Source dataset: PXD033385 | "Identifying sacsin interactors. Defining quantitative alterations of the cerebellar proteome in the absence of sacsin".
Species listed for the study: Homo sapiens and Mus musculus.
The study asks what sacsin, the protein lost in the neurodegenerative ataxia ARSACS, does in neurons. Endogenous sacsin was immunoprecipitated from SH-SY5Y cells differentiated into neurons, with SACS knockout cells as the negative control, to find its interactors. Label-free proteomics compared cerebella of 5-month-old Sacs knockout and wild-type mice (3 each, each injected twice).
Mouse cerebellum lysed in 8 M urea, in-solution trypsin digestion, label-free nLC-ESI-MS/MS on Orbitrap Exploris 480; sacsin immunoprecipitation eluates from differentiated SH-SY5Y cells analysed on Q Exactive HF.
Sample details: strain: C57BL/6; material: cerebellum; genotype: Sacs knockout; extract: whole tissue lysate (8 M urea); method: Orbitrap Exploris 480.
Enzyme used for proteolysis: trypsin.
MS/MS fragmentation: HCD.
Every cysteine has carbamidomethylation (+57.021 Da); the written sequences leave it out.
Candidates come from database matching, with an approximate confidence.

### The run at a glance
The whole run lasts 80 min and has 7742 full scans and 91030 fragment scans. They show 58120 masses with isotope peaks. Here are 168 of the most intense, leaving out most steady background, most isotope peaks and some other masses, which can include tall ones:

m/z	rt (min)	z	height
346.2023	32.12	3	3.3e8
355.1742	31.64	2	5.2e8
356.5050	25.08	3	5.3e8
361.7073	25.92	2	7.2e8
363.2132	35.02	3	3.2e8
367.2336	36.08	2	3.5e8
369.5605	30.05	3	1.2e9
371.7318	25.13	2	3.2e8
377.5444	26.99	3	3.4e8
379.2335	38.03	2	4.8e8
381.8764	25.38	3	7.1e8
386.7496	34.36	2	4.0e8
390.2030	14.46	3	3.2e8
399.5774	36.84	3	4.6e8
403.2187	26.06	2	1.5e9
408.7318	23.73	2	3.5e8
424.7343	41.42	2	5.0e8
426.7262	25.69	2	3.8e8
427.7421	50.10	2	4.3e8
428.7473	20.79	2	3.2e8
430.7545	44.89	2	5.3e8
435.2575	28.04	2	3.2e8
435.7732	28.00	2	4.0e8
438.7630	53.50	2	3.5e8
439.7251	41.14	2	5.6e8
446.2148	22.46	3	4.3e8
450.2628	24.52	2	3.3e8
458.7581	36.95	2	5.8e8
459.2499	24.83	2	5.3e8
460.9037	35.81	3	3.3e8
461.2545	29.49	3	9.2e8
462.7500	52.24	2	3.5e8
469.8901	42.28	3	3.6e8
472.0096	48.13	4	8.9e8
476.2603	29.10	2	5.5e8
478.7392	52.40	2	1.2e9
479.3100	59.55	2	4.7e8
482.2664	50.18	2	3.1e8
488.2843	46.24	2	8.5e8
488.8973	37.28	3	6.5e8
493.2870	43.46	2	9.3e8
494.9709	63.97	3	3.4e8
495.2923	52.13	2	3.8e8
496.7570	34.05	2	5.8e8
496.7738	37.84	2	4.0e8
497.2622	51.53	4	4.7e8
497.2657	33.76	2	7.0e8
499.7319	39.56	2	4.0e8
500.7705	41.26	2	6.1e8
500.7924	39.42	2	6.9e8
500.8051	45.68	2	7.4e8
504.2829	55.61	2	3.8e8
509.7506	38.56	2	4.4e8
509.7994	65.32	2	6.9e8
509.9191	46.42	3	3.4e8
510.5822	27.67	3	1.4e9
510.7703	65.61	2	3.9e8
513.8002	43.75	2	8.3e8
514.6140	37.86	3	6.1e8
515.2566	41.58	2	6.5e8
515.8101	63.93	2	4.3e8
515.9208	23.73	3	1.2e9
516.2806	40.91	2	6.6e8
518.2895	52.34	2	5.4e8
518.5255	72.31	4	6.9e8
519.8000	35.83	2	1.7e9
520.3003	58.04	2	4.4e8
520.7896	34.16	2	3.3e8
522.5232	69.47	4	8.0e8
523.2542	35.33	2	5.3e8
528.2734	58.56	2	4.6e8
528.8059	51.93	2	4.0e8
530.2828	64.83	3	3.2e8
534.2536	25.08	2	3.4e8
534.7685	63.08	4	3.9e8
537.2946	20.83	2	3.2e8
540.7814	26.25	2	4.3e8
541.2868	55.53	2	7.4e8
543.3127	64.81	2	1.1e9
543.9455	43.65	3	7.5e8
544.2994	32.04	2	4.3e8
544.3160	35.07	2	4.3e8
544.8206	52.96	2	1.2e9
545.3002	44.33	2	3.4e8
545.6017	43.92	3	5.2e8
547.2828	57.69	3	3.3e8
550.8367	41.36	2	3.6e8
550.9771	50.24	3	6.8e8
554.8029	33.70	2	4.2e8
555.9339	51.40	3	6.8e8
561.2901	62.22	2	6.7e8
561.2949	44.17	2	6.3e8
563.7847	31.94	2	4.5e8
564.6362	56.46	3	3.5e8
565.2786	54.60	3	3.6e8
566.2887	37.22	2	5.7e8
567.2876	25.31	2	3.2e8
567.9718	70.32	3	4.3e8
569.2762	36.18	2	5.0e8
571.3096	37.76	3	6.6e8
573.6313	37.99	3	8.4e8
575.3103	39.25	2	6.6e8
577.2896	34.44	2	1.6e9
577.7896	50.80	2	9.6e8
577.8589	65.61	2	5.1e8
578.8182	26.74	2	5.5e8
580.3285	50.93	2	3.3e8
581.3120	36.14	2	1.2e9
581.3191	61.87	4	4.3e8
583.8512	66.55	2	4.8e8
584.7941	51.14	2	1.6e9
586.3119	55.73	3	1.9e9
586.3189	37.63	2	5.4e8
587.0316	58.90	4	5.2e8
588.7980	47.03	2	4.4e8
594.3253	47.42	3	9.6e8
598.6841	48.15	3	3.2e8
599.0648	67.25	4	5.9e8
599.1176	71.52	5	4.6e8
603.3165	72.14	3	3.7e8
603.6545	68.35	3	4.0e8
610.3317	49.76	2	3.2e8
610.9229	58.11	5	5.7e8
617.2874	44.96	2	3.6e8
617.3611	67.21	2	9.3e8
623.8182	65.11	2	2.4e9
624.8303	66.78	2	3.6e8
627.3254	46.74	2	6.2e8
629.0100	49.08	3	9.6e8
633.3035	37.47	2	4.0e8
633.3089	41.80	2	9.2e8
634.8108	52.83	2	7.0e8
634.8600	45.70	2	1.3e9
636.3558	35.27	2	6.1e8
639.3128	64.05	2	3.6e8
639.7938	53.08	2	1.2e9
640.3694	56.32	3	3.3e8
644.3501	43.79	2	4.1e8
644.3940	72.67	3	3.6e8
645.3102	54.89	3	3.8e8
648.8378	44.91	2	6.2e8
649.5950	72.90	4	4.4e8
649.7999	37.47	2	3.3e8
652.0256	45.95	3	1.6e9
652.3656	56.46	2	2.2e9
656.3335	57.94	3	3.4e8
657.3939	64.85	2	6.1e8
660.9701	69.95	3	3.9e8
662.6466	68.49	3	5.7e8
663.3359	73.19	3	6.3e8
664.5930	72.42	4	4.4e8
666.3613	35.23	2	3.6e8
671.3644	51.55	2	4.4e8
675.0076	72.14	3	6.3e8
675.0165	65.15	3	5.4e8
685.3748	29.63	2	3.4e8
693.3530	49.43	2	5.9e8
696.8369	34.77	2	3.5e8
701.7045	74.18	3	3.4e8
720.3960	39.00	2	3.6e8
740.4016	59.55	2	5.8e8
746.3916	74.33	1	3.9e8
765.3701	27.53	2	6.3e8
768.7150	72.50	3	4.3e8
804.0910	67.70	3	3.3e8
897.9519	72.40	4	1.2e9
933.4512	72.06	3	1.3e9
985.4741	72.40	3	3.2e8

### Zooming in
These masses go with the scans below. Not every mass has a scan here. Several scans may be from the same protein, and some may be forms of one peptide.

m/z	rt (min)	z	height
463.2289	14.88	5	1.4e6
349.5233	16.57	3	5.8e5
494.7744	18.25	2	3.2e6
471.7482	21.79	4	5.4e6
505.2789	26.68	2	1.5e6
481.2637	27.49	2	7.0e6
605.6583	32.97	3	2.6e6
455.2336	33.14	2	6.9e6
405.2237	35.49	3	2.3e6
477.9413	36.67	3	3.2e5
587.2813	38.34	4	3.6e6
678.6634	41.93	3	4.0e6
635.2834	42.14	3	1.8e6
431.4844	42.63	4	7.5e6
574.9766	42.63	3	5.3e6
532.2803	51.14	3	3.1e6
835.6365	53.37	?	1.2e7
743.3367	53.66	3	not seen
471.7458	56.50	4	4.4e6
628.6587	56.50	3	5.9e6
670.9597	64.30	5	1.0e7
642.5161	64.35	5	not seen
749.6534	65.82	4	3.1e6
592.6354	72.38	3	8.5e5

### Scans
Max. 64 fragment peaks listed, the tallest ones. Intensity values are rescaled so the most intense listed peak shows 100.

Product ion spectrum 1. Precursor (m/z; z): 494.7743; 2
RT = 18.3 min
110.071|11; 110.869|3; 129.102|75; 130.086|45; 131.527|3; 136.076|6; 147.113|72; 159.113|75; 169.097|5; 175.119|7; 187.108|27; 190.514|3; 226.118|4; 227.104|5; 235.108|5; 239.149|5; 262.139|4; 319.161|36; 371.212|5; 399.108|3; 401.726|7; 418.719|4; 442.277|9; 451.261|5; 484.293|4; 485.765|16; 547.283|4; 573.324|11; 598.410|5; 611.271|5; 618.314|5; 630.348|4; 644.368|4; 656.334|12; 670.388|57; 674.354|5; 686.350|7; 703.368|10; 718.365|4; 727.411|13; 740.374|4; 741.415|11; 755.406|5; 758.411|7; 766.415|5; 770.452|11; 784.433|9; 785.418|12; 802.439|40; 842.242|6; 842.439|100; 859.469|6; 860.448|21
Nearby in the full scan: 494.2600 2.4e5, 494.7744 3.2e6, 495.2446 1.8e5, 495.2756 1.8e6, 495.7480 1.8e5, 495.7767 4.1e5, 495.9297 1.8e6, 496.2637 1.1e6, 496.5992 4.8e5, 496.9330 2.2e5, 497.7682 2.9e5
Assignment: SVVRLDGDK
Confidence in the match: 99%
From: Fatty acid-binding protein, brain (Fabp7, P51880)
Annotated peaks:
| m/z | ion |
|---|---|
| 842.439 | b8 |
| 129.102 | y1-H2O |
| 159.113 | a2 |
| 147.113 | y1 |
| 670.388 | b6 |
| 130.086 | y1-NH3 |
| 802.439 | y7 |
| 319.161 | y3 |
| 187.108 | b2 |
| 485.765 | p-H2O++ |
| 727.411 | b7 |
| 785.418 | y7-NH3 |
| 703.368 | y6 |
| 442.277 | b4 |
| 784.433 | y7-H2O |
| 686.350 | y6-NH3 |
| 401.726 | y7++ |
| 451.261 | y8++ |
| 169.097 | b2-H2O |
| 262.139 | y2 |

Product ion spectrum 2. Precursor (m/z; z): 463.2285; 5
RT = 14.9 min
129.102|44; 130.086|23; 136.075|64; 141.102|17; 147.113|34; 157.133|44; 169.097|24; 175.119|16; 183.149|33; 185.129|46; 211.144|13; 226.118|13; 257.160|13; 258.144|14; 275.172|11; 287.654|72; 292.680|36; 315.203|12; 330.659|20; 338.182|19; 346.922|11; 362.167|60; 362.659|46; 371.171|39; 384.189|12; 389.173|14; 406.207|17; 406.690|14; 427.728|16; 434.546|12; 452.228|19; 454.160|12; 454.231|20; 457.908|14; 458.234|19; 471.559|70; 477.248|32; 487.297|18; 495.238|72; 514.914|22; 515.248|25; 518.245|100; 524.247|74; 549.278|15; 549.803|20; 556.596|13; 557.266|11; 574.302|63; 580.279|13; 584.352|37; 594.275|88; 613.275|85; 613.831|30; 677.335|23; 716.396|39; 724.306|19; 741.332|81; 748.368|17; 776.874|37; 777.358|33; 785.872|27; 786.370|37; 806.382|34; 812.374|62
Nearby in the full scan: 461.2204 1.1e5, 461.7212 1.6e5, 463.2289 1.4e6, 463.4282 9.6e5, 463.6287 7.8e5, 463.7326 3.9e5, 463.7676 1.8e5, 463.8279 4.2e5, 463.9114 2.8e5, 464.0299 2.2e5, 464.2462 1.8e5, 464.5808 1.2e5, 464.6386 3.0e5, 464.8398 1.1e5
Assignment: DMGRHEARPHPQASPAPAMQK
Confidence in the match: 99%
From: Protein bassoon (Bsn, O88737)
Annotated peaks:
| m/z | ion |
|---|---|
| 594.275 | b10++ |
| 524.247 | b14+++ |
| 287.654 | y5++ |
| 495.238 | b13+++ |
| 471.559 | b12+++ |
| 574.302 | y5 |
| 129.102 | y1-H2O |
| 786.370 | b14++ isotope |
| 147.113 | y1 |
| 777.358 | b14-NH3++ |
| 477.248 | y4 |
| 785.872 | b14++ |
| 130.086 | y1-NH3 |
| 406.207 | y3 |
| 258.144 | y2-NH3 |
| 580.279 | b16+++ |
| 257.160 | y2-H2O |
| 556.596 | b15+++ |
| 384.189 | internal PQAS |
| 275.172 | y2 |

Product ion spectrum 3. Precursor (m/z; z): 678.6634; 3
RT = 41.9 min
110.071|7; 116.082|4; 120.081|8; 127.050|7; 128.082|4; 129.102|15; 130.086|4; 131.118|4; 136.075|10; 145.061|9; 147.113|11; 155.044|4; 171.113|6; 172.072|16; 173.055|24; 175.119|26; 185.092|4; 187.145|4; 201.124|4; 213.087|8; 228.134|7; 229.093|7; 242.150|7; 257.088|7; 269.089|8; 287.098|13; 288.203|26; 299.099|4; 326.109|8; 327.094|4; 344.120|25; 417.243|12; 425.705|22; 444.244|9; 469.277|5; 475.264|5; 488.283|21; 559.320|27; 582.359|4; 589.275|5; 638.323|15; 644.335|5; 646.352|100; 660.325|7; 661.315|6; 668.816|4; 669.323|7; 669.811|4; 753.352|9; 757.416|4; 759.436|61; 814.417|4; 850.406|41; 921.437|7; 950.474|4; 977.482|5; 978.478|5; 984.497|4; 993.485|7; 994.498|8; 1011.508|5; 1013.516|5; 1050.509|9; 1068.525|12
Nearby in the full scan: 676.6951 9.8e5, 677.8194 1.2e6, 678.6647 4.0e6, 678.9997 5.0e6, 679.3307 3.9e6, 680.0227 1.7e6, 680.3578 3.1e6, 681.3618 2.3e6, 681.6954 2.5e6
Assignment: VAVQAISADEEAPDYGSGVR
Confidence in the match: 99%
From: Kinesin-like protein KIF1A (Kif1a, P33173)
Annotated peaks:
| m/z | ion |
|---|---|
| 850.406 | y8 |
| 175.119 | y1 |
| 425.705 | y8++ |
| 638.323 | y6 |
| 136.075 | imm(Y) |
| 753.352 | y7 |
| 921.437 | y9 |
| 171.113 | b2 |
| 469.277 | b5 |
| 475.264 | y5 |
| 984.497 | b10 |
| 582.359 | b6 |

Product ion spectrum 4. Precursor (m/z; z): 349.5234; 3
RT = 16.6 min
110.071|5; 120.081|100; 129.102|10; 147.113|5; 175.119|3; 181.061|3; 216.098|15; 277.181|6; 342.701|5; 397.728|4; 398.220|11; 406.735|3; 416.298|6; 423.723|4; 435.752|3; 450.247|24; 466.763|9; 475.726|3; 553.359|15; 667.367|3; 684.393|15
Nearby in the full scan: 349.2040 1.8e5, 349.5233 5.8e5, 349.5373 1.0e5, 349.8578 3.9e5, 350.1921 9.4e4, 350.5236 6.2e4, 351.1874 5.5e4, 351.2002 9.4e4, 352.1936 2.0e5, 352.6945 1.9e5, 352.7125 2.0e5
Assignment: FSQMHLRK
Confidence in the match: 99%
From: Diacylglycerol kinase (Dgkz, A2AHJ7)
Annotated peaks:
| m/z | ion |
|---|---|
| 120.081 | imm(F) |
| 450.247 | y7++ |
| 216.098 | internal SQ |
| 553.359 | y4 |
| 684.393 | y5 |
| 398.220 | y6-NH3++ |
| 129.102 | y1-H2O |
| 277.181 | y4++ |
| 416.298 | y3 |
| 342.701 | y5++ |
| 147.113 | y1 |
| 110.071 | imm(H) |
| 406.735 | y6++ |
| 667.367 | y5-NH3 |

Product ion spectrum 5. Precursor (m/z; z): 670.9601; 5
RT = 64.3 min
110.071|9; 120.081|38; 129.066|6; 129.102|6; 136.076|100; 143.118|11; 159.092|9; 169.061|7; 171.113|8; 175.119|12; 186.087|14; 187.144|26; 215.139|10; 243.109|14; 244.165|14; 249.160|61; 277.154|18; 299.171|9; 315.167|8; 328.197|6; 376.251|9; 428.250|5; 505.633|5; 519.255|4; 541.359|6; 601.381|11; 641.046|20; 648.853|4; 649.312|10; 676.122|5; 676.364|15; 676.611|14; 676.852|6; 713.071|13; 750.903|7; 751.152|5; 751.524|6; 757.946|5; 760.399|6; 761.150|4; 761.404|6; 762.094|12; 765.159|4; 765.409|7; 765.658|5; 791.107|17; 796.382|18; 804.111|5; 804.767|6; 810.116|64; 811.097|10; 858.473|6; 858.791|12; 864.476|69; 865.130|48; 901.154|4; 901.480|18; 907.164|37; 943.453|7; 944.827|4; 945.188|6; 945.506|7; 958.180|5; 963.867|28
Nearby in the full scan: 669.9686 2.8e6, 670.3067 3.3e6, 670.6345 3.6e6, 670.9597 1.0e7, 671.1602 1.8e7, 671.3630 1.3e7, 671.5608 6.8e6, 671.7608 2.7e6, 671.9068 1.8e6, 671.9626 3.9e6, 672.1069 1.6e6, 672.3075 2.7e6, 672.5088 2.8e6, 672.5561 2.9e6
Assignment: YLGQGLQYGSFTDLRHPTDLLSHPLPLRR
Confidence in the match: 99%
From: Protein bassoon (Bsn, O88737)
Annotated peaks:
| m/z | ion |
|---|---|
| 136.076 | imm(Y) |
| 864.476 | y22+++ |
| 810.116 | y21+++ |
| 249.160 | a2 |
| 120.081 | imm(F) |
| 907.164 | y23+++ |
| 963.867 | y25+++ |
| 641.046 | y16+++ |
| 277.154 | b2 |
| 791.107 | y20+++ |
| 186.087 | internal GQ |
| 243.109 | internal GQG |
| 713.071 | y18+++ |
| 762.094 | y19+++ |
| 175.119 | y1 |
| 143.118 | internal LG-CO |
| 601.381 | y10++ |
| 110.071 | imm(H) |
| 299.171 | internal LGQ |
| 376.251 | y6++ |
| 171.113 | internal LG |
| 541.359 | y4 |
| 760.399 | b7 |
| 757.946 | y13++ |
| 505.633 | y13+++ |
| 519.255 | b5 |

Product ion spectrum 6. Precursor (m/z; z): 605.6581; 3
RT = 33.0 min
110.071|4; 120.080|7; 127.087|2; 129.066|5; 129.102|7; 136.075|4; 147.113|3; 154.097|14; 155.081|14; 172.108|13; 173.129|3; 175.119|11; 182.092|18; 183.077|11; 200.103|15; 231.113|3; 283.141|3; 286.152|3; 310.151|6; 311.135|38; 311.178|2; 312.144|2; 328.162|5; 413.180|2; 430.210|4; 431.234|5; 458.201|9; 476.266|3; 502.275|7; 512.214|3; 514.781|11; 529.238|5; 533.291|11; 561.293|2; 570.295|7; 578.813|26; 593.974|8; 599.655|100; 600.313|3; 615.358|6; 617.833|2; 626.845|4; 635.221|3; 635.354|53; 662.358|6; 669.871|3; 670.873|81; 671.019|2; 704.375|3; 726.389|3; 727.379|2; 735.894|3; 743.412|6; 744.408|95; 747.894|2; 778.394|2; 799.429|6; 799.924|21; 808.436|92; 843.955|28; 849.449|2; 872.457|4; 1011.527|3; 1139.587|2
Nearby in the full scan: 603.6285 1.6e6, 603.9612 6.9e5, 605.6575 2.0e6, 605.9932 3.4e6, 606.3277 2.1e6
Assignment: QAQFALQREQLAQQR
Confidence in the match: 99%
From: Protein bassoon (Bsn, O88737)
Annotated peaks:
| m/z | ion |
|---|---|
| 599.655 | p-H2O+++ |
| 744.408 | y12++ |
| 808.436 | y13++ |
| 670.873 | y11++ |
| 635.354 | y10++ |
| 311.135 | b3-NH3 |
| 843.955 | y14++ |
| 578.813 | y9++ |
| 799.924 | y13-NH3++ |
| 182.092 | b2-H2O |
| 200.103 | b2 |
| 172.108 | a2 |
| 183.077 | b2-NH3 |
| 175.119 | y1 |
| 514.781 | y8++ |
| 458.201 | b4-NH3 |
| 502.275 | y4 |
| 570.295 | y9-NH3++ |
| 120.080 | imm(F) |
| 743.412 | y6 |
| 615.358 | y5 |
| 799.429 | y13-H2O++ |
| 310.151 | b3-H2O |
| 662.358 | y11-NH3++ |
| 431.234 | y3 |
| 328.162 | b3 |
| 529.238 | b5-NH3 |
| 872.457 | y7 |
| 626.845 | y10-NH3++ |
| 735.894 | y12-NH3++ |
| 286.152 | y2-NH3 |
| 726.389 | y6-NH3 |
| 1011.527 | y8-NH3 |
| 747.894 | b13-H2O++ |
| 1139.587 | y9-NH3 |

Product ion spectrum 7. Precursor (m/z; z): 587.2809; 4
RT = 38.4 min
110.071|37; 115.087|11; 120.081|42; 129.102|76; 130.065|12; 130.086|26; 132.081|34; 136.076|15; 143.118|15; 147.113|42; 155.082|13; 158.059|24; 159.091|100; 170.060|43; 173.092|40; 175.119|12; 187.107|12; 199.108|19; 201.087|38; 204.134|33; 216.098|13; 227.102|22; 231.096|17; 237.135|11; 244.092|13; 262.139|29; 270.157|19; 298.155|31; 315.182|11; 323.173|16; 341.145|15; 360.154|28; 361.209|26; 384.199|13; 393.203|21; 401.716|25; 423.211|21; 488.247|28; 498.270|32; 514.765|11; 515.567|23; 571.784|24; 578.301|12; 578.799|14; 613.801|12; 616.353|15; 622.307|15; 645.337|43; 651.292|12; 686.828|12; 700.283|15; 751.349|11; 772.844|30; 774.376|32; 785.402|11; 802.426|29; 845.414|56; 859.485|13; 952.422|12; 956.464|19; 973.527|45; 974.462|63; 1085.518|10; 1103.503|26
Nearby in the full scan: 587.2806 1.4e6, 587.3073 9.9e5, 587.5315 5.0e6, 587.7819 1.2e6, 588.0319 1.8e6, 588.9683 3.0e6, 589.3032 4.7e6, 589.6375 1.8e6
Assignment: WKKPFDPENTEEAEFHVDK
Confidence in the match: 99%
From: Alpha-1-antitrypsin 1-2 (Serpina1b, P22599)
Annotated peaks:
| m/z | ion |
|---|---|
| 159.091 | imm(W) |
| 129.102 | y1-H2O |
| 974.462 | y8 |
| 845.414 | y7 |
| 645.337 | y5 |
| 120.081 | imm(F) |
| 147.113 | y1 |
| 173.092 | internal EA-CO |
| 201.087 | internal EA |
| 110.071 | imm(H) |
| 774.376 | y6 |
| 498.270 | y4 |
| 298.155 | b2-NH3 |
| 772.844 | y13++ |
| 802.426 | b6 |
| 262.139 | y2 |
| 488.247 | internal KPFD |
| 360.154 | internal PFD |
| 130.086 | y1-NH3 |
| 1103.503 | y9 |
| 361.209 | y3 |
| 401.716 | b6++ |
| 571.784 | b9++ |
| 515.567 | y13+++ |
| 227.102 | internal PE |
| 393.203 | b6-NH3++ |
| 423.211 | y7++ |
| 199.108 | internal PE-CO |
| 231.096 | internal TE |
| 323.173 | y5++ |
| 341.145 | internal PEN |
| 622.307 | b10++ |
| 244.092 | internal EN |
| 216.098 | internal NT |
| 613.801 | b10-NH3++ |
| 651.292 | y11-NH3++ |
| 952.422 | y16++ |
| 686.828 | b11++ |
| 514.765 | b8++ |
| 785.402 | b6-NH3 |
| 315.182 | b2 |
| 751.349 | b12++ |
| 237.135 | internal HV |

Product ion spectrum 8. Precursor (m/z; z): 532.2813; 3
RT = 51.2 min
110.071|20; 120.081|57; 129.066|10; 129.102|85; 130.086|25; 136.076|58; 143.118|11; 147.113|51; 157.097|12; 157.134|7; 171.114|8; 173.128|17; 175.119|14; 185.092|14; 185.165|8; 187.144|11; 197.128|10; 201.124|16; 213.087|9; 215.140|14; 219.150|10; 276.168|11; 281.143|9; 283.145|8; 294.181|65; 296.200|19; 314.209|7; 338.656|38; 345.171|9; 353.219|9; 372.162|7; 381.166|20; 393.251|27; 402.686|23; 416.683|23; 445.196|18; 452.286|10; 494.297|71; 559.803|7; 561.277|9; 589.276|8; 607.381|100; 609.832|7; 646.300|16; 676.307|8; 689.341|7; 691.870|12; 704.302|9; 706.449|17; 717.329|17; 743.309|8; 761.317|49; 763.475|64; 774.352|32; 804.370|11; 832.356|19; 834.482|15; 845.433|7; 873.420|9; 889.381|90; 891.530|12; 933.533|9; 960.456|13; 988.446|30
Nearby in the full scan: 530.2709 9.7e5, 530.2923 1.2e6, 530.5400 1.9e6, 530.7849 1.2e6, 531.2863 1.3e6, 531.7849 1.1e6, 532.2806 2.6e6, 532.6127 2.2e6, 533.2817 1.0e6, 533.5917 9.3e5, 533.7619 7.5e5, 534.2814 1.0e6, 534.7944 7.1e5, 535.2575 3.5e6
Assignment: DPDRGYGAGVITVFK
Confidence in the match: 90%
From: ADP-ribosylhydrolase ARH3 (Adprs, Q8CG72)
Annotated peaks:
| m/z | ion |
|---|---|
| 607.381 | y5 |
| 889.381 | b9 |
| 129.102 | y1-H2O |
| 494.297 | y4 |
| 294.181 | y2 |
| 763.475 | y7 |
| 136.076 | imm(Y) |
| 120.081 | imm(F) |
| 147.113 | y1 |
| 761.317 | b7 |
| 988.446 | b10 |
| 393.251 | y3 |
| 130.086 | y1-NH3 |
| 416.683 | b8++ |
| 381.166 | b7++ |
| 832.356 | b8 |
| 445.196 | b9++ |
| 173.128 | internal TV-CO |
| 706.449 | y6 |
| 201.124 | internal TV |
| 185.092 | a2 |
| 215.140 | internal IT |
| 960.456 | a10 |
| 691.870 | y13++ |
| 157.097 | internal GV |
| 891.530 | y9 |
| 187.144 | internal IT-CO |
| 197.128 | y3++ |
| 129.066 | internal GA |
| 704.302 | b6 |
| 213.087 | b2 |
| 589.276 | internal PDRGY |
| 743.309 | b7-H2O |
| 676.307 | a6 |
| 372.162 | b7-H2O++ |
| 314.209 | internal VIT |

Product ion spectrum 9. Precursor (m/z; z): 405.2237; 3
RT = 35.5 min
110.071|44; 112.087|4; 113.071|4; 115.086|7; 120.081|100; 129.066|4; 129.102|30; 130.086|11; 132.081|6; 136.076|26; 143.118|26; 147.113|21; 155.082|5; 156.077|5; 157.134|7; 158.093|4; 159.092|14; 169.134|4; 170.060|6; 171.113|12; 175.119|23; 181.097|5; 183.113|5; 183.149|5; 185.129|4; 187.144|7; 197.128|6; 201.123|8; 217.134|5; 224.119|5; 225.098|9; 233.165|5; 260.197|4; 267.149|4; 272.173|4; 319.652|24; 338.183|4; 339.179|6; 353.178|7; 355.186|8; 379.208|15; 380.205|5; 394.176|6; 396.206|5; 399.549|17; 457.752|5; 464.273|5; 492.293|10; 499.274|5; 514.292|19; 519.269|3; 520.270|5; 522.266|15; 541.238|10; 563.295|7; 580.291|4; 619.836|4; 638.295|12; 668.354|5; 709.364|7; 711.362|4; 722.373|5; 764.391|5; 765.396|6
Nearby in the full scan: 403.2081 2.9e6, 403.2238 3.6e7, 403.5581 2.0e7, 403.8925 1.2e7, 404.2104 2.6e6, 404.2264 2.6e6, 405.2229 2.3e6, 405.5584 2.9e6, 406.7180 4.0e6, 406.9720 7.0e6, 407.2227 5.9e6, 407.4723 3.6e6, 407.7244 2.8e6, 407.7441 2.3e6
Assignment: WLREHLGFR
Confidence in the match: 99%
From: Src homology 2 domain containing F (Shf, A2AQ87)
Annotated peaks:
| m/z | ion |
|---|---|
| 120.081 | imm(F) |
| 110.071 | imm(H) |
| 143.118 | internal LG-CO |
| 175.119 | y1 |
| 514.292 | y8++ |
| 399.549 | p-NH3+++ |
| 379.208 | y3 |
| 159.092 | imm(W) |
| 171.113 | internal LG |
| 492.293 | y4 |
| 353.178 | b5-NH3++ |
| 722.373 | b5 |
| 457.752 | y7++ |
| 272.173 | a2 |
| 112.087 | imm(R-NH3) |
| 158.093 | y1-NH3 |

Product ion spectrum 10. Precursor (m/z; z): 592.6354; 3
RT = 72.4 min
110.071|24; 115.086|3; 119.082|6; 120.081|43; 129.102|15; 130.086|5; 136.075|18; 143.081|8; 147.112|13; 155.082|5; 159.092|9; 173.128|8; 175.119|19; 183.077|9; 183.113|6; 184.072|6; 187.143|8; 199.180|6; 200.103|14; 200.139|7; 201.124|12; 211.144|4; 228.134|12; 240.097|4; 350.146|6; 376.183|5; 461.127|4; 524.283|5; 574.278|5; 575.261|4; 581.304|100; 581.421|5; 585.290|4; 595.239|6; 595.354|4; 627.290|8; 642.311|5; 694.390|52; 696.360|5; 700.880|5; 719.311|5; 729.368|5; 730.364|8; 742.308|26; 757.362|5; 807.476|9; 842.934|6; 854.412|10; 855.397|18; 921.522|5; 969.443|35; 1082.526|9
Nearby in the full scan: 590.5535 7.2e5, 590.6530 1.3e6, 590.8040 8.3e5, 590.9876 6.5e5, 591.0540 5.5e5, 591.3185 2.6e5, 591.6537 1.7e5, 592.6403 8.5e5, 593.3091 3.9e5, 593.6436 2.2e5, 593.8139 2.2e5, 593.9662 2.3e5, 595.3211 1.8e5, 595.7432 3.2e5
Assignment: DPHSSAFLNLIGYVSR
Confidence in the match: 90%
From: Biliverdin reductase A (Blvra, Q9CY64)
Annotated peaks:
| m/z | ion |
|---|---|
| 581.304 | y5 |
| 694.390 | y6 |
| 120.081 | imm(F) |
| 969.443 | b9 |
| 742.308 | b7 |
| 110.071 | imm(H) |
| 175.119 | y1 |
| 855.397 | b8 |
| 136.075 | imm(Y) |
| 228.134 | internal LN |
| 807.476 | y7 |
| 1082.526 | b10 |
| 627.290 | internal PHSSAF |
| 200.139 | internal LN-CO |
| 350.146 | b3 |
| 921.522 | y8 |
| 524.283 | y4 |

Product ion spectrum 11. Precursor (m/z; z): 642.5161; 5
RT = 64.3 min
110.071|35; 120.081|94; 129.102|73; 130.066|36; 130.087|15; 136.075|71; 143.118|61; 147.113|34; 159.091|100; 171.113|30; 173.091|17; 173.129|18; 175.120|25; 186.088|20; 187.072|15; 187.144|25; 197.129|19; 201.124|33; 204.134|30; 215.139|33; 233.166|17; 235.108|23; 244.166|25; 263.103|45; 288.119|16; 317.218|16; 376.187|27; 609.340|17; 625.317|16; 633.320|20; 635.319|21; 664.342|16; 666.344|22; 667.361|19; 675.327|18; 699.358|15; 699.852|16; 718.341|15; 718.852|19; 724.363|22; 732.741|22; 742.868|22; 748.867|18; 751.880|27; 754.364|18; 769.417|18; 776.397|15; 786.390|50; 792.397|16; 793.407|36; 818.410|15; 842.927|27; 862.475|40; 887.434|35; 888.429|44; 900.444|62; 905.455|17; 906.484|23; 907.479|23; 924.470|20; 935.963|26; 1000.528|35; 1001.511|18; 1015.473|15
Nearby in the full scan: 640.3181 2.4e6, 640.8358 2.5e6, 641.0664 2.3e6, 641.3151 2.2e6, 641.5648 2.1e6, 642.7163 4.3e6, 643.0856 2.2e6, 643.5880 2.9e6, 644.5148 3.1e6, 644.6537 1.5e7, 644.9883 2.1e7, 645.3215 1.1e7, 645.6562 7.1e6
Assignment: AVTLHDQGTTQWADLSSQFYLREEDIGK
Confidence in the match: 90%
From: Ubiquitin-like modifier-activating enzyme 1 (Uba1, Q02053)
Annotated peaks:
| m/z | ion |
|---|---|
| 159.091 | imm(W) |
| 120.081 | imm(F) |
| 129.102 | y1-H2O |
| 136.075 | imm(Y) |
| 900.444 | y15++ |
| 143.118 | a2 |
| 786.390 | y13++ |
| 110.071 | imm(H) |
| 147.113 | y1 |
| 215.139 | internal TL |
| 201.124 | internal VT |
| 204.134 | y2 |
| 171.113 | b2 |
| 842.927 | y14++ |
| 935.963 | y16++ |
| 187.144 | internal TL-CO |
| 244.166 | a3 |
| 742.868 | y12++ |
| 186.088 | internal QG |
| 197.129 | internal TL-H2O |
| 173.129 | internal VT-CO |
| 905.455 | b9-H2O |
| 317.218 | y3 |
| 187.072 | internal AD |
| 130.087 | y1-NH3 |
| 699.358 | y11++ |

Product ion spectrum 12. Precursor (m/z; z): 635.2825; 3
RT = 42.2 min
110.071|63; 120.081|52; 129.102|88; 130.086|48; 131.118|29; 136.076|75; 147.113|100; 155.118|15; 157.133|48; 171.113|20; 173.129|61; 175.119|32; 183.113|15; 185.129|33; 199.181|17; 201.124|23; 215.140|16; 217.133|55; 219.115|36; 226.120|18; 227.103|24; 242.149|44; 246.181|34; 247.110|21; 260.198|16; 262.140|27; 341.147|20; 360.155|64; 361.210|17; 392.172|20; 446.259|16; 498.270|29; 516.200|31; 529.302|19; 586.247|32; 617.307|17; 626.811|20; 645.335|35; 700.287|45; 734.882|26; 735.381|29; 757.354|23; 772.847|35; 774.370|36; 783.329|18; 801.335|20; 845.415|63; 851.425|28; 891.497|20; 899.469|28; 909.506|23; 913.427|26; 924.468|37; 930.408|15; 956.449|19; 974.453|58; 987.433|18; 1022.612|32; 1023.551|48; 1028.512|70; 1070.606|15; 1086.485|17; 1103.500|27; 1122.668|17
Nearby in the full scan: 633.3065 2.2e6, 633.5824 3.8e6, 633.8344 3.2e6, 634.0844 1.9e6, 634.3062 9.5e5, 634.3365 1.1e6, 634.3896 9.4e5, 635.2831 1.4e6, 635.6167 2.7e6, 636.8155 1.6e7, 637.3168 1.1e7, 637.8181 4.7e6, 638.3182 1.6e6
Compared with scan 7, this peptide measures about 442.27 Da lighter. Recurring here: scan 7's y3, y4, y5, y6, y7, y8, y9 and y13++. Shifted by that mass: scan 7's b6 to 360.155 (b3 here).
Assignment: PFDPENTEEAEFHVDK
Confidence in the match: 99%
From: Alpha-1-antitrypsin 1-2 (Serpina1b, P22599)
Annotated peaks:
| m/z | ion |
|---|---|
| 147.113 | y1 |
| 129.102 | y1-H2O |
| 360.155 | b3 |
| 110.071 | imm(H) |
| 845.415 | y7 |
| 974.453 | y8 |
| 217.133 | a2 |
| 120.081 | imm(F) |
| 130.086 | y1-NH3 |
| 700.287 | b6 |
| 774.370 | y6 |
| 772.847 | y13++ |
| 645.335 | y5 |
| 586.247 | b5 |
| 498.270 | y4 |
| 1103.500 | y9 |
| 262.140 | y2 |
| 227.103 | internal PE |
| 757.354 | y6-NH3 |
| 341.147 | internal PEN |
| 801.335 | b7 |
| 956.449 | y8-H2O |
| 783.329 | b7-H2O |
| 1086.485 | y9-NH3 |
| 361.210 | y3 |

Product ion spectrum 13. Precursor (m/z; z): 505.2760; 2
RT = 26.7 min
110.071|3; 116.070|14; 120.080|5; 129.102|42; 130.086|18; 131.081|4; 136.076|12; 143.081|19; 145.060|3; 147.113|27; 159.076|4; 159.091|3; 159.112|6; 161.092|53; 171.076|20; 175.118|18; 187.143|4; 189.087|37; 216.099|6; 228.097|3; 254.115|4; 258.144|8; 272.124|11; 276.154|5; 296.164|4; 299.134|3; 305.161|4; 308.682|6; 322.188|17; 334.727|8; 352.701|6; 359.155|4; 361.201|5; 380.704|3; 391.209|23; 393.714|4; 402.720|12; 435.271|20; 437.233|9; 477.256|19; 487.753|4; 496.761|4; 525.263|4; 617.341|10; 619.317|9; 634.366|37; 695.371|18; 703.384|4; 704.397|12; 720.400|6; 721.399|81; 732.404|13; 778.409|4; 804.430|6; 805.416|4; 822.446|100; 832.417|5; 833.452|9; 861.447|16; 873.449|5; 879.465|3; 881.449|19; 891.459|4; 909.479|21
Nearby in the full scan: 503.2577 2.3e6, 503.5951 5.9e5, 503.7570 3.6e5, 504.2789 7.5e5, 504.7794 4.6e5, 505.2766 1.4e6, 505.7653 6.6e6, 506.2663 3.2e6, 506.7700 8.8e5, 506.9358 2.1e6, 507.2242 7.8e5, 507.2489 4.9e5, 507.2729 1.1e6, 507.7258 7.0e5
Assignment: KWGINTYK
Confidence in the match: 90%
From: Arfaptin-2 (Arfip2, Q8K221)
Annotated peaks:
| m/z | ion |
|---|---|
| 129.102 | y1-H2O |
| 147.113 | y1 |
| 881.449 | y7 |
| 695.371 | y6 |
| 130.086 | y1-NH3 |
| 136.076 | imm(Y) |
| 496.761 | p-NH3++ |
| 525.263 | y4 |
| 159.091 | imm(W) |
Likely also present: TSTSQAIFR/2 at m/z 505.77, with y1 175.118, b2 189.087, y2 322.188, y3 435.271, y5 634.366, y6 721.399, y7 822.446, y8 909.479

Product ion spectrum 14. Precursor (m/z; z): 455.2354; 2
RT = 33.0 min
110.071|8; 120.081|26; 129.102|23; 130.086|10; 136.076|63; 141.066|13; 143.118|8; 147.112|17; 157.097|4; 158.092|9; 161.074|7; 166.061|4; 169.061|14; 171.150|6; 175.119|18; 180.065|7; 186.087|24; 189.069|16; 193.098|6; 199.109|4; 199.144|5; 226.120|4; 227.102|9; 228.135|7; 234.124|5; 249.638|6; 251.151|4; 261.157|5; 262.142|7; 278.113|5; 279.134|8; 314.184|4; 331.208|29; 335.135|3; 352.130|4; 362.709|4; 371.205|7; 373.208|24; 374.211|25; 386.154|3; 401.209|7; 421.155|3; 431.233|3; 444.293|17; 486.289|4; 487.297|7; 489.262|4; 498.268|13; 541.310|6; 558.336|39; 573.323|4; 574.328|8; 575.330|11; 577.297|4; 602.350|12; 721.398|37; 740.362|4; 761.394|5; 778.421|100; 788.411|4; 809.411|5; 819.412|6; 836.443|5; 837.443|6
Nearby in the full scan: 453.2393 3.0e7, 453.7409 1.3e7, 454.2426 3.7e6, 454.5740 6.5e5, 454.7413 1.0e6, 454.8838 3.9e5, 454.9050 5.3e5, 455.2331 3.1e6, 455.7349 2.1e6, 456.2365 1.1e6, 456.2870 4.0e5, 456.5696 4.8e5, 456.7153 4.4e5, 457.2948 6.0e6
Assignment: MGYNIGVR
Confidence in the match: 99%
From: Trafficking protein particle complex subunit 3 (Trappc3, O55013)
Annotated peaks:
| m/z | ion |
|---|---|
| 778.421 | y7 |
| 136.076 | imm(Y) |
| 558.336 | y5 |
| 721.398 | y6 |
| 331.208 | y3 |
| 129.102 | internal GV-CO |
| 175.119 | y1 |
| 444.293 | y4 |
| 189.069 | b2 |
| 158.092 | y1-NH3 |
| 161.074 | a2 |
| 228.135 | internal NI |
| 541.310 | y5-NH3 |
| 761.394 | y7-NH3 |
| 278.113 | internal YN |
| 157.097 | internal GV |
| 352.130 | b3 |
| 314.184 | y3-NH3 |
| 335.135 | internal GYN |

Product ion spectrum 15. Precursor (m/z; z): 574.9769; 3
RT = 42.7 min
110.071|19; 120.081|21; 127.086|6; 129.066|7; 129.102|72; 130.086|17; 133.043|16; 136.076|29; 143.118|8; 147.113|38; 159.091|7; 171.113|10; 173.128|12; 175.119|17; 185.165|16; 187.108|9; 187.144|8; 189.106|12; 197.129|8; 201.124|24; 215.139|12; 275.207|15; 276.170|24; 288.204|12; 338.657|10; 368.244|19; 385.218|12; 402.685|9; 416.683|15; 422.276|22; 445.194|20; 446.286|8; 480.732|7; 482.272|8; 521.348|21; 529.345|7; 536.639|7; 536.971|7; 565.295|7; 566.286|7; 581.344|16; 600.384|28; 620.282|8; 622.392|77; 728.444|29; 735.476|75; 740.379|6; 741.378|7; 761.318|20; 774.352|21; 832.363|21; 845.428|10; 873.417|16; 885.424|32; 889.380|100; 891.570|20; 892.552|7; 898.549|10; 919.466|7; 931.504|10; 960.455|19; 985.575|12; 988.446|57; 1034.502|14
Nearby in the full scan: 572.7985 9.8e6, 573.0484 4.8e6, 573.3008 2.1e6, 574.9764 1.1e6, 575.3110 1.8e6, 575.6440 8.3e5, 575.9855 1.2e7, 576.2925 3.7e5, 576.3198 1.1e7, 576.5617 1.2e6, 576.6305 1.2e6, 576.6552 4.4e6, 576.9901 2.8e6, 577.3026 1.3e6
Relative to scan 8, the neutral mass is about 128.09 Da heavier. Recurring here: scan 8's b7, b8, b8++, b9, b9++, b10 and y1. Shifted by that mass: that scan's y2 to 422.276 (y3 here), y3 to 521.348 (y4 here), y4 to 622.392 (y5 here), y5 to 735.476 (y6 here), y7 to 891.570 (y8 here).
Assignment: DPDRGYGAGVITVFKK
Confidence in the match: 99%
From: ADP-ribosylhydrolase ARH3 (Adprs, Q8CG72)
Annotated peaks:
| m/z | ion |
|---|---|
| 889.380 | b9 |
| 622.392 | y5 |
| 735.476 | y6 |
| 129.102 | y1-H2O |
| 988.446 | b10 |
| 147.113 | y1 |
| 136.076 | imm(Y) |
| 276.170 | internal FK |
| 201.124 | internal TV |
| 422.276 | y3 |
| 120.081 | imm(F) |
| 832.363 | b8 |
| 521.348 | y4 |
| 761.318 | b7 |
| 445.194 | b9++ |
| 891.570 | y8 |
| 960.455 | a10 |
| 368.244 | y6++ |
| 130.086 | y1-NH3 |
| 275.207 | y2 |
| 416.683 | b8++ |
| 173.128 | internal TV-CO |
| 215.139 | internal IT |
| 187.144 | internal IT-CO |
| 197.129 | internal IT-H2O |
| 446.286 | y8++ |
| 536.971 | y15+++ isotope |
| 129.066 | internal GA |
| 536.639 | y15+++ |

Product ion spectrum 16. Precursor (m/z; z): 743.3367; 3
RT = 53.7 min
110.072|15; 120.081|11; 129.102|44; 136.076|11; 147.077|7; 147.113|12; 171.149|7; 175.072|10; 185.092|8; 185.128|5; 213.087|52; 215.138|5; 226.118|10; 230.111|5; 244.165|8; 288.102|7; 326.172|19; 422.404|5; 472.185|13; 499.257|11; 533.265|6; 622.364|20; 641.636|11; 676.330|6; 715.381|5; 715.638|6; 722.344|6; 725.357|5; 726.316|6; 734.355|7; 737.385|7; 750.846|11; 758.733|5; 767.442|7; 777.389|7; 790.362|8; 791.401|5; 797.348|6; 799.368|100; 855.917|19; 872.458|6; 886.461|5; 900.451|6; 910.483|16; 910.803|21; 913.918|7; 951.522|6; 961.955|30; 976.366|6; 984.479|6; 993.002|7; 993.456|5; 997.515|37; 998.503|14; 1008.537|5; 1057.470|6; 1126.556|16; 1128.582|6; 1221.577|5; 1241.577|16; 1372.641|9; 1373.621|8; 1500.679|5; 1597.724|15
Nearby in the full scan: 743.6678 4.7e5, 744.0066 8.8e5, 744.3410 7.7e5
Assignment: SSMPDLPGAMDEPYDTRFAK
Confidence in the match: 99%
From: Kynurenine--oxoglutarate transaminase 1 (Kyat1, Q8BTY1)
Annotated peaks:
| m/z | ion |
|---|---|
| 799.368 | y14++ |
| 213.087 | internal PD |
| 129.102 | y1-H2O |
| 997.515 | y8 |
| 961.955 | y17++ |
| 622.364 | y5 |
| 855.917 | y15++ |
| 326.172 | internal PDL |
| 1126.556 | y9 |
| 1241.577 | y10 |
| 1597.724 | y14 |
| 472.185 | internal PGAMD |
| 147.113 | y1 |
| 136.076 | imm(Y) |
| 750.846 | y13++ |
| 120.081 | imm(F) |
| 641.636 | y17+++ |
| 499.257 | y8++ |
| 175.072 | b2 |
| 226.118 | internal PGA |
| 1372.641 | y11 |
| 185.092 | internal PD-CO |
| 790.362 | y14-H2O++ |
| 737.385 | y6 |
| 147.077 | a2 |
| 288.102 | b3-H2O |
| 900.451 | y7 |
| 722.344 | y12++ |
| 1500.679 | y13 |

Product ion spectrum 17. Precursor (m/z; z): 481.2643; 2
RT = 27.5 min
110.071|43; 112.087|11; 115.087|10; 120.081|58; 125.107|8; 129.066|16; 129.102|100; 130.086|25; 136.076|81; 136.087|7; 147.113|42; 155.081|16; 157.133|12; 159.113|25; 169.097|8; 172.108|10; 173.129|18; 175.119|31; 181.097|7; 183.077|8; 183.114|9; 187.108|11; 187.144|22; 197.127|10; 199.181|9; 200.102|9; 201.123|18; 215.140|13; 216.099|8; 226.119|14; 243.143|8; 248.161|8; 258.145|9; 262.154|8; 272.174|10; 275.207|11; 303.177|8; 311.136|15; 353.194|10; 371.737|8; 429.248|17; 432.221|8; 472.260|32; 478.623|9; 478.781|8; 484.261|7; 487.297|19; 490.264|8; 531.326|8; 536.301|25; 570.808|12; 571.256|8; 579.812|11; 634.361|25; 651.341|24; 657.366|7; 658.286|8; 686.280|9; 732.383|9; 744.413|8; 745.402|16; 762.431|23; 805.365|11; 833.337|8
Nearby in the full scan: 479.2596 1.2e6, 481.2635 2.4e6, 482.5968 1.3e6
Assignment: QAQFALQR
Confidence in the match: 98%
From: Protein bassoon (Bsn, O88737)
Annotated peaks:
| m/z | ion |
|---|---|
| 120.081 | imm(F) |
| 472.260 | p-H2O++ |
| 175.119 | y1 |
| 634.361 | y5 |
| 762.431 | y6 |
| 487.297 | y4 |
| 745.402 | y6-NH3 |
| 311.136 | b3-NH3 |
| 112.087 | imm(R-NH3) |
| 172.108 | a2 |
| 200.102 | b2 |
| 303.177 | y2 |
| 183.077 | b2-NH3 |

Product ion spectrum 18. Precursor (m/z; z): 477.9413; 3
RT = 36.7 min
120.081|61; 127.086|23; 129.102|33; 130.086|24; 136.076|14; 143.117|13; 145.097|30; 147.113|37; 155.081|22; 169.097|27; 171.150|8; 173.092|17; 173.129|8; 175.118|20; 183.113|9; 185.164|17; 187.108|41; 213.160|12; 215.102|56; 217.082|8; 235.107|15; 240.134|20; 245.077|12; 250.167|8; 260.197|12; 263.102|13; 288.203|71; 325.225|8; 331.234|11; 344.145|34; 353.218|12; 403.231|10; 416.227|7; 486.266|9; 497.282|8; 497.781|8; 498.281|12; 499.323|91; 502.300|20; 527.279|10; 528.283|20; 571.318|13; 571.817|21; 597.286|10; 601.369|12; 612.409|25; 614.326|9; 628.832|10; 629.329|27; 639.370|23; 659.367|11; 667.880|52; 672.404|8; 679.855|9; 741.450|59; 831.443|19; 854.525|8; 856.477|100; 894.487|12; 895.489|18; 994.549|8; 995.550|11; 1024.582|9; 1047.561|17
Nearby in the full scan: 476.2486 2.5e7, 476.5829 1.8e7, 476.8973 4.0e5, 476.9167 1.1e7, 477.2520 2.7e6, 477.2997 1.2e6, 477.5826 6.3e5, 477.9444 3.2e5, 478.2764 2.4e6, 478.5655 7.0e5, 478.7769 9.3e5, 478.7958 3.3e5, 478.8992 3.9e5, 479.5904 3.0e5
Assignment: PGPRPPGTAVVDLR
Confidence in the match: 99%
From: Protein bassoon (Bsn, O88737)
Annotated peaks:
| m/z | ion |
|---|---|
| 288.203 | y2 |
| 667.880 | y13++ |
| 639.370 | y12++ |
| 127.086 | a2 |
| 155.081 | b2 |
| 175.118 | y1 |
| 502.300 | y4 |
| 831.443 | b9 |
| 601.369 | y5 |
| 659.367 | b7 |
| 403.231 | y3 |
| 1024.582 | y10 |
| 672.404 | y6 |
| 416.227 | b9++ |

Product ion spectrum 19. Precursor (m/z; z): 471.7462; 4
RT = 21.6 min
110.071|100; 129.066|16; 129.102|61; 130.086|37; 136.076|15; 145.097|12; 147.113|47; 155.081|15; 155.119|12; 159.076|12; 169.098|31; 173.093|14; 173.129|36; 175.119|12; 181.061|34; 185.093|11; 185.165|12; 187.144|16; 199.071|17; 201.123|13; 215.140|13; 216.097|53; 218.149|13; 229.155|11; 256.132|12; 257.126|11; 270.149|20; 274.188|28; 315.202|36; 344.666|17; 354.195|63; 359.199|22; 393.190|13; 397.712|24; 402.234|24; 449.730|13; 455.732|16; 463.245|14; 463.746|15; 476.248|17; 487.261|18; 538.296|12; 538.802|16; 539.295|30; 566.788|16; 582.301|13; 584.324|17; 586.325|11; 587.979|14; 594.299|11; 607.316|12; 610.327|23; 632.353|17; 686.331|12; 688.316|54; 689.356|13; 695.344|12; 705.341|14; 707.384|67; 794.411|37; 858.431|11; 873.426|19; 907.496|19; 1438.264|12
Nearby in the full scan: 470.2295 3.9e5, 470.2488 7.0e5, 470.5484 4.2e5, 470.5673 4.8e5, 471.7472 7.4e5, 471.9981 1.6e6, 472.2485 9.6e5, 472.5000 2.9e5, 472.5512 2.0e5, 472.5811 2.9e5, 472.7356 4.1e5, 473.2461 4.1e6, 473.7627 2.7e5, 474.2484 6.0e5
Assignment: SQQQLHSPALSPAHSPAK
Confidence in the match: 99%
From: Protein bassoon (Bsn, O88737)
Annotated peaks:
| m/z | ion |
|---|---|
| 110.071 | imm(H) |
| 707.384 | y7 |
| 354.195 | y7++ |
| 129.102 | y1-H2O |
| 216.097 | b2 |
| 147.113 | y1 |
| 130.086 | y1-NH3 |
| 794.411 | y8 |
| 315.202 | y3 |
| 169.098 | internal PA |
| 539.295 | y5 |
| 397.712 | y8++ |
| 402.234 | y4 |
| 610.327 | y6 |
| 359.199 | y11+++ |
| 270.149 | y5++ |
| 907.496 | y9 |
| 199.071 | b2-NH3 |
| 538.802 | y11++ isotope |
| 393.190 | internal HSPA |
| 218.149 | y2 |
| 201.123 | y2-NH3 |
| 538.296 | y11++ |
| 185.093 | internal SP |
| 257.126 | internal QQ |

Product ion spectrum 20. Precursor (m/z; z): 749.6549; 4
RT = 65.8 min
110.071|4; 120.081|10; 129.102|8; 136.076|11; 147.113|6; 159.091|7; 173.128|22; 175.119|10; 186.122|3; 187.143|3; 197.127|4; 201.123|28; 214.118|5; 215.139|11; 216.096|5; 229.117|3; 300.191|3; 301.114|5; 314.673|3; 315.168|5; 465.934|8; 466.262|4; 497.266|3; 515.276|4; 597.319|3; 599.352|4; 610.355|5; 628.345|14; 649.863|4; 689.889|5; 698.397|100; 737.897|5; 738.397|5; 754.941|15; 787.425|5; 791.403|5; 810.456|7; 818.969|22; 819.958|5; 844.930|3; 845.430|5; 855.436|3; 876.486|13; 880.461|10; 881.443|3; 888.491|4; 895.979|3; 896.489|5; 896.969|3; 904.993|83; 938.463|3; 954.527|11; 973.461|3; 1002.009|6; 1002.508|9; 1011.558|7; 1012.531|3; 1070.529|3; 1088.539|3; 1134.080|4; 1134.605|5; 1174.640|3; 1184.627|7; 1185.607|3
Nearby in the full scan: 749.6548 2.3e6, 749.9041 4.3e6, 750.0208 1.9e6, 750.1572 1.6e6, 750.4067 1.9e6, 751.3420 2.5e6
Assignment: TVVNTITGSTNVGDQLPTGQLSVVPWRR
Confidence in the match: 99%
From: AP-3 complex subunit mu-2 (Ap3m2, Q8R2R9)
Annotated peaks:
| m/z | ion |
|---|---|
| 698.397 | y12++ |
| 904.993 | y16++ |
| 201.123 | b2 |
| 173.128 | a2 |
| 818.969 | y14++ |
| 754.941 | y13++ |
| 876.486 | y15++ |
| 954.527 | y17++ |
| 215.139 | internal TI |
| 175.119 | y1 |
| 465.934 | y12+++ |
| 810.456 | y14-NH3++ |
| 1184.627 | y22++ |
| 1011.558 | y18++ |
| 159.091 | imm(W) |
| 610.355 | b6-H2O |
| 216.096 | internal NT |
| 896.489 | y16-NH3++ |
| 301.114 | internal GDQ |
| 315.168 | internal VNT |
| 214.118 | internal VN |
| 689.889 | y12-NH3++ |
| 599.352 | y10++ |
| 649.863 | y11++ |
| 515.276 | b5 |
| 197.127 | internal VP |
| 1134.080 | y21++ |
| 187.143 | internal TI-CO |
| 497.266 | b5-H2O |
| 1070.529 | b11-H2O |
| 300.191 | b3 |
| 186.122 | internal VN-CO |
| 1088.539 | b11 |
| 895.979 | y16-H2O++ |
| 597.319 | y4-NH3 |

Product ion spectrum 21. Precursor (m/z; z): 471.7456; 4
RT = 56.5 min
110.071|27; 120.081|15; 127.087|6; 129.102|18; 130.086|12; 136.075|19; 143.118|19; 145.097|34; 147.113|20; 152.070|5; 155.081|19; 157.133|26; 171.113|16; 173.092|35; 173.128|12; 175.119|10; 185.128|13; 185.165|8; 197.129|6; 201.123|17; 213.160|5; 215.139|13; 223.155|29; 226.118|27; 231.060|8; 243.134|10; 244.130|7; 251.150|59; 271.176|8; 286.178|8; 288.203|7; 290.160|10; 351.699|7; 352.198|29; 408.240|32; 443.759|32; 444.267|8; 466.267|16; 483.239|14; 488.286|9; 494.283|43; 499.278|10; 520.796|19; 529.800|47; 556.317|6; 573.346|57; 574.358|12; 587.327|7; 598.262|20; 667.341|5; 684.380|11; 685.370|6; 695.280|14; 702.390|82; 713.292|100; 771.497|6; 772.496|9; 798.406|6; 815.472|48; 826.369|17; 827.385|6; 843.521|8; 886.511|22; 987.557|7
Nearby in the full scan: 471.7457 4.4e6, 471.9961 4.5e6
Assignment: HLTMDDLATALEGNRVK
Confidence in the match: 99%
From: Branched-chain-amino-acid aminotransferase, cytosolic (Bcat1, P24288)
Annotated peaks:
| m/z | ion |
|---|---|
| 713.292 | b6 |
| 702.390 | y6 |
| 251.150 | b2 |
| 573.346 | y5 |
| 815.472 | y7 |
| 529.800 | y10++ |
| 494.283 | y9++ |
| 173.092 | internal AT |
| 145.097 | internal AT-CO |
| 443.759 | y8++ |
| 408.240 | y7++ |
| 223.155 | a2 |
| 352.198 | b3 |
| 226.118 | internal ATA-H2O |
| 110.071 | imm(H) |
| 157.133 | internal LA-CO |
| 886.511 | y8 |
| 598.262 | b5 |
| 147.113 | y1 |
| 155.081 | internal AT-H2O |
| 520.796 | y10-H2O++ |
| 129.102 | y1-H2O |
| 826.369 | b7 |
| 483.239 | b4 |
| 695.280 | b6-H2O |
| 185.128 | internal LA |
| 215.139 | internal LT |
| 130.086 | y1-NH3 |
| 684.380 | y6-H2O |
| 243.134 | internal LE |
| 231.060 | internal DD |
| 286.178 | internal LAT |
| 244.130 | internal ATA |
| 987.557 | y9 |
| 351.699 | y6++ |
| 197.129 | internal LT-H2O |
| 556.317 | y5-NH3 |

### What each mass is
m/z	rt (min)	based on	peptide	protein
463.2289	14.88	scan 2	DMGRHEARPHPQASPAPAMQK	Bsn
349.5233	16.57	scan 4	FSQMHLRK	Dgkz
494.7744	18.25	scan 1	SVVRLDGDK	Fabp7
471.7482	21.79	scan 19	SQQQLHSPALSPAHSPAK	Bsn
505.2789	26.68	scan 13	KWGINTYK	Arfip2
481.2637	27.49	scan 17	QAQFALQR	Bsn
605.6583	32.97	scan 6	QAQFALQREQLAQQR	Bsn
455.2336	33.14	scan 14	MGYNIGVR	Trappc3
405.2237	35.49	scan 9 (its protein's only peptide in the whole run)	WLREHLGFR	Shf (rests on one peptide)
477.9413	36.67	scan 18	PGPRPPGTAVVDLR	Bsn
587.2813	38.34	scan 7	WKKPFDPENTEEAEFHVDK	Serpina1b
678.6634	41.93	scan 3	VAVQAISADEEAPDYGSGVR	Kif1a
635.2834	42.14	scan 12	PFDPENTEEAEFHVDK	Serpina1b
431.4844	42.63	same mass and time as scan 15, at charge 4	DPDRGYGAGVITVFKK	Adprs
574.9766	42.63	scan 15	DPDRGYGAGVITVFKK	Adprs
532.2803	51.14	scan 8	DPDRGYGAGVITVFK	Adprs
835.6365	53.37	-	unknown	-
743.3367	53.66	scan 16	SSMPDLPGAMDEPYDTRFAK	Kyat1
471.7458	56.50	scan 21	HLTMDDLATALEGNRVK	Bcat1
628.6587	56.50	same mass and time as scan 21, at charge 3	HLTMDDLATALEGNRVK	Bcat1
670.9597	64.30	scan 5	YLGQGLQYGSFTDLRHPTDLLSHPLPLRR	Bsn
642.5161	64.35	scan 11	AVTLHDQGTTQWADLSSQFYLREEDIGK	Uba1
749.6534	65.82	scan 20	TVVNTITGSTNVGDQLPTGQLSVVPWRR	Ap3m2
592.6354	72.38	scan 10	DPHSSAFLNLIGYVSR	Blvra

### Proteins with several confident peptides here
- Scans 2, 5, 6, 17, 18 and 19: 6 peptides of Protein bassoon (Bsn, O88737). These scans cover residues 235-252, 1659-1672, 2037-2065, 2443-2457 and 3682-3702 of its 3942 residues.
- Scans 7 and 12: 2 peptides of Alpha-1-antitrypsin 1-2 (Serpina1b, P22599). These scans cover residues 212-230 of its 413 residues.
- Scans 8 and 15: 2 peptides of ADP-ribosylhydrolase ARH3 (Adprs, Q8CG72). These scans cover residues 117-132 of its 370 residues.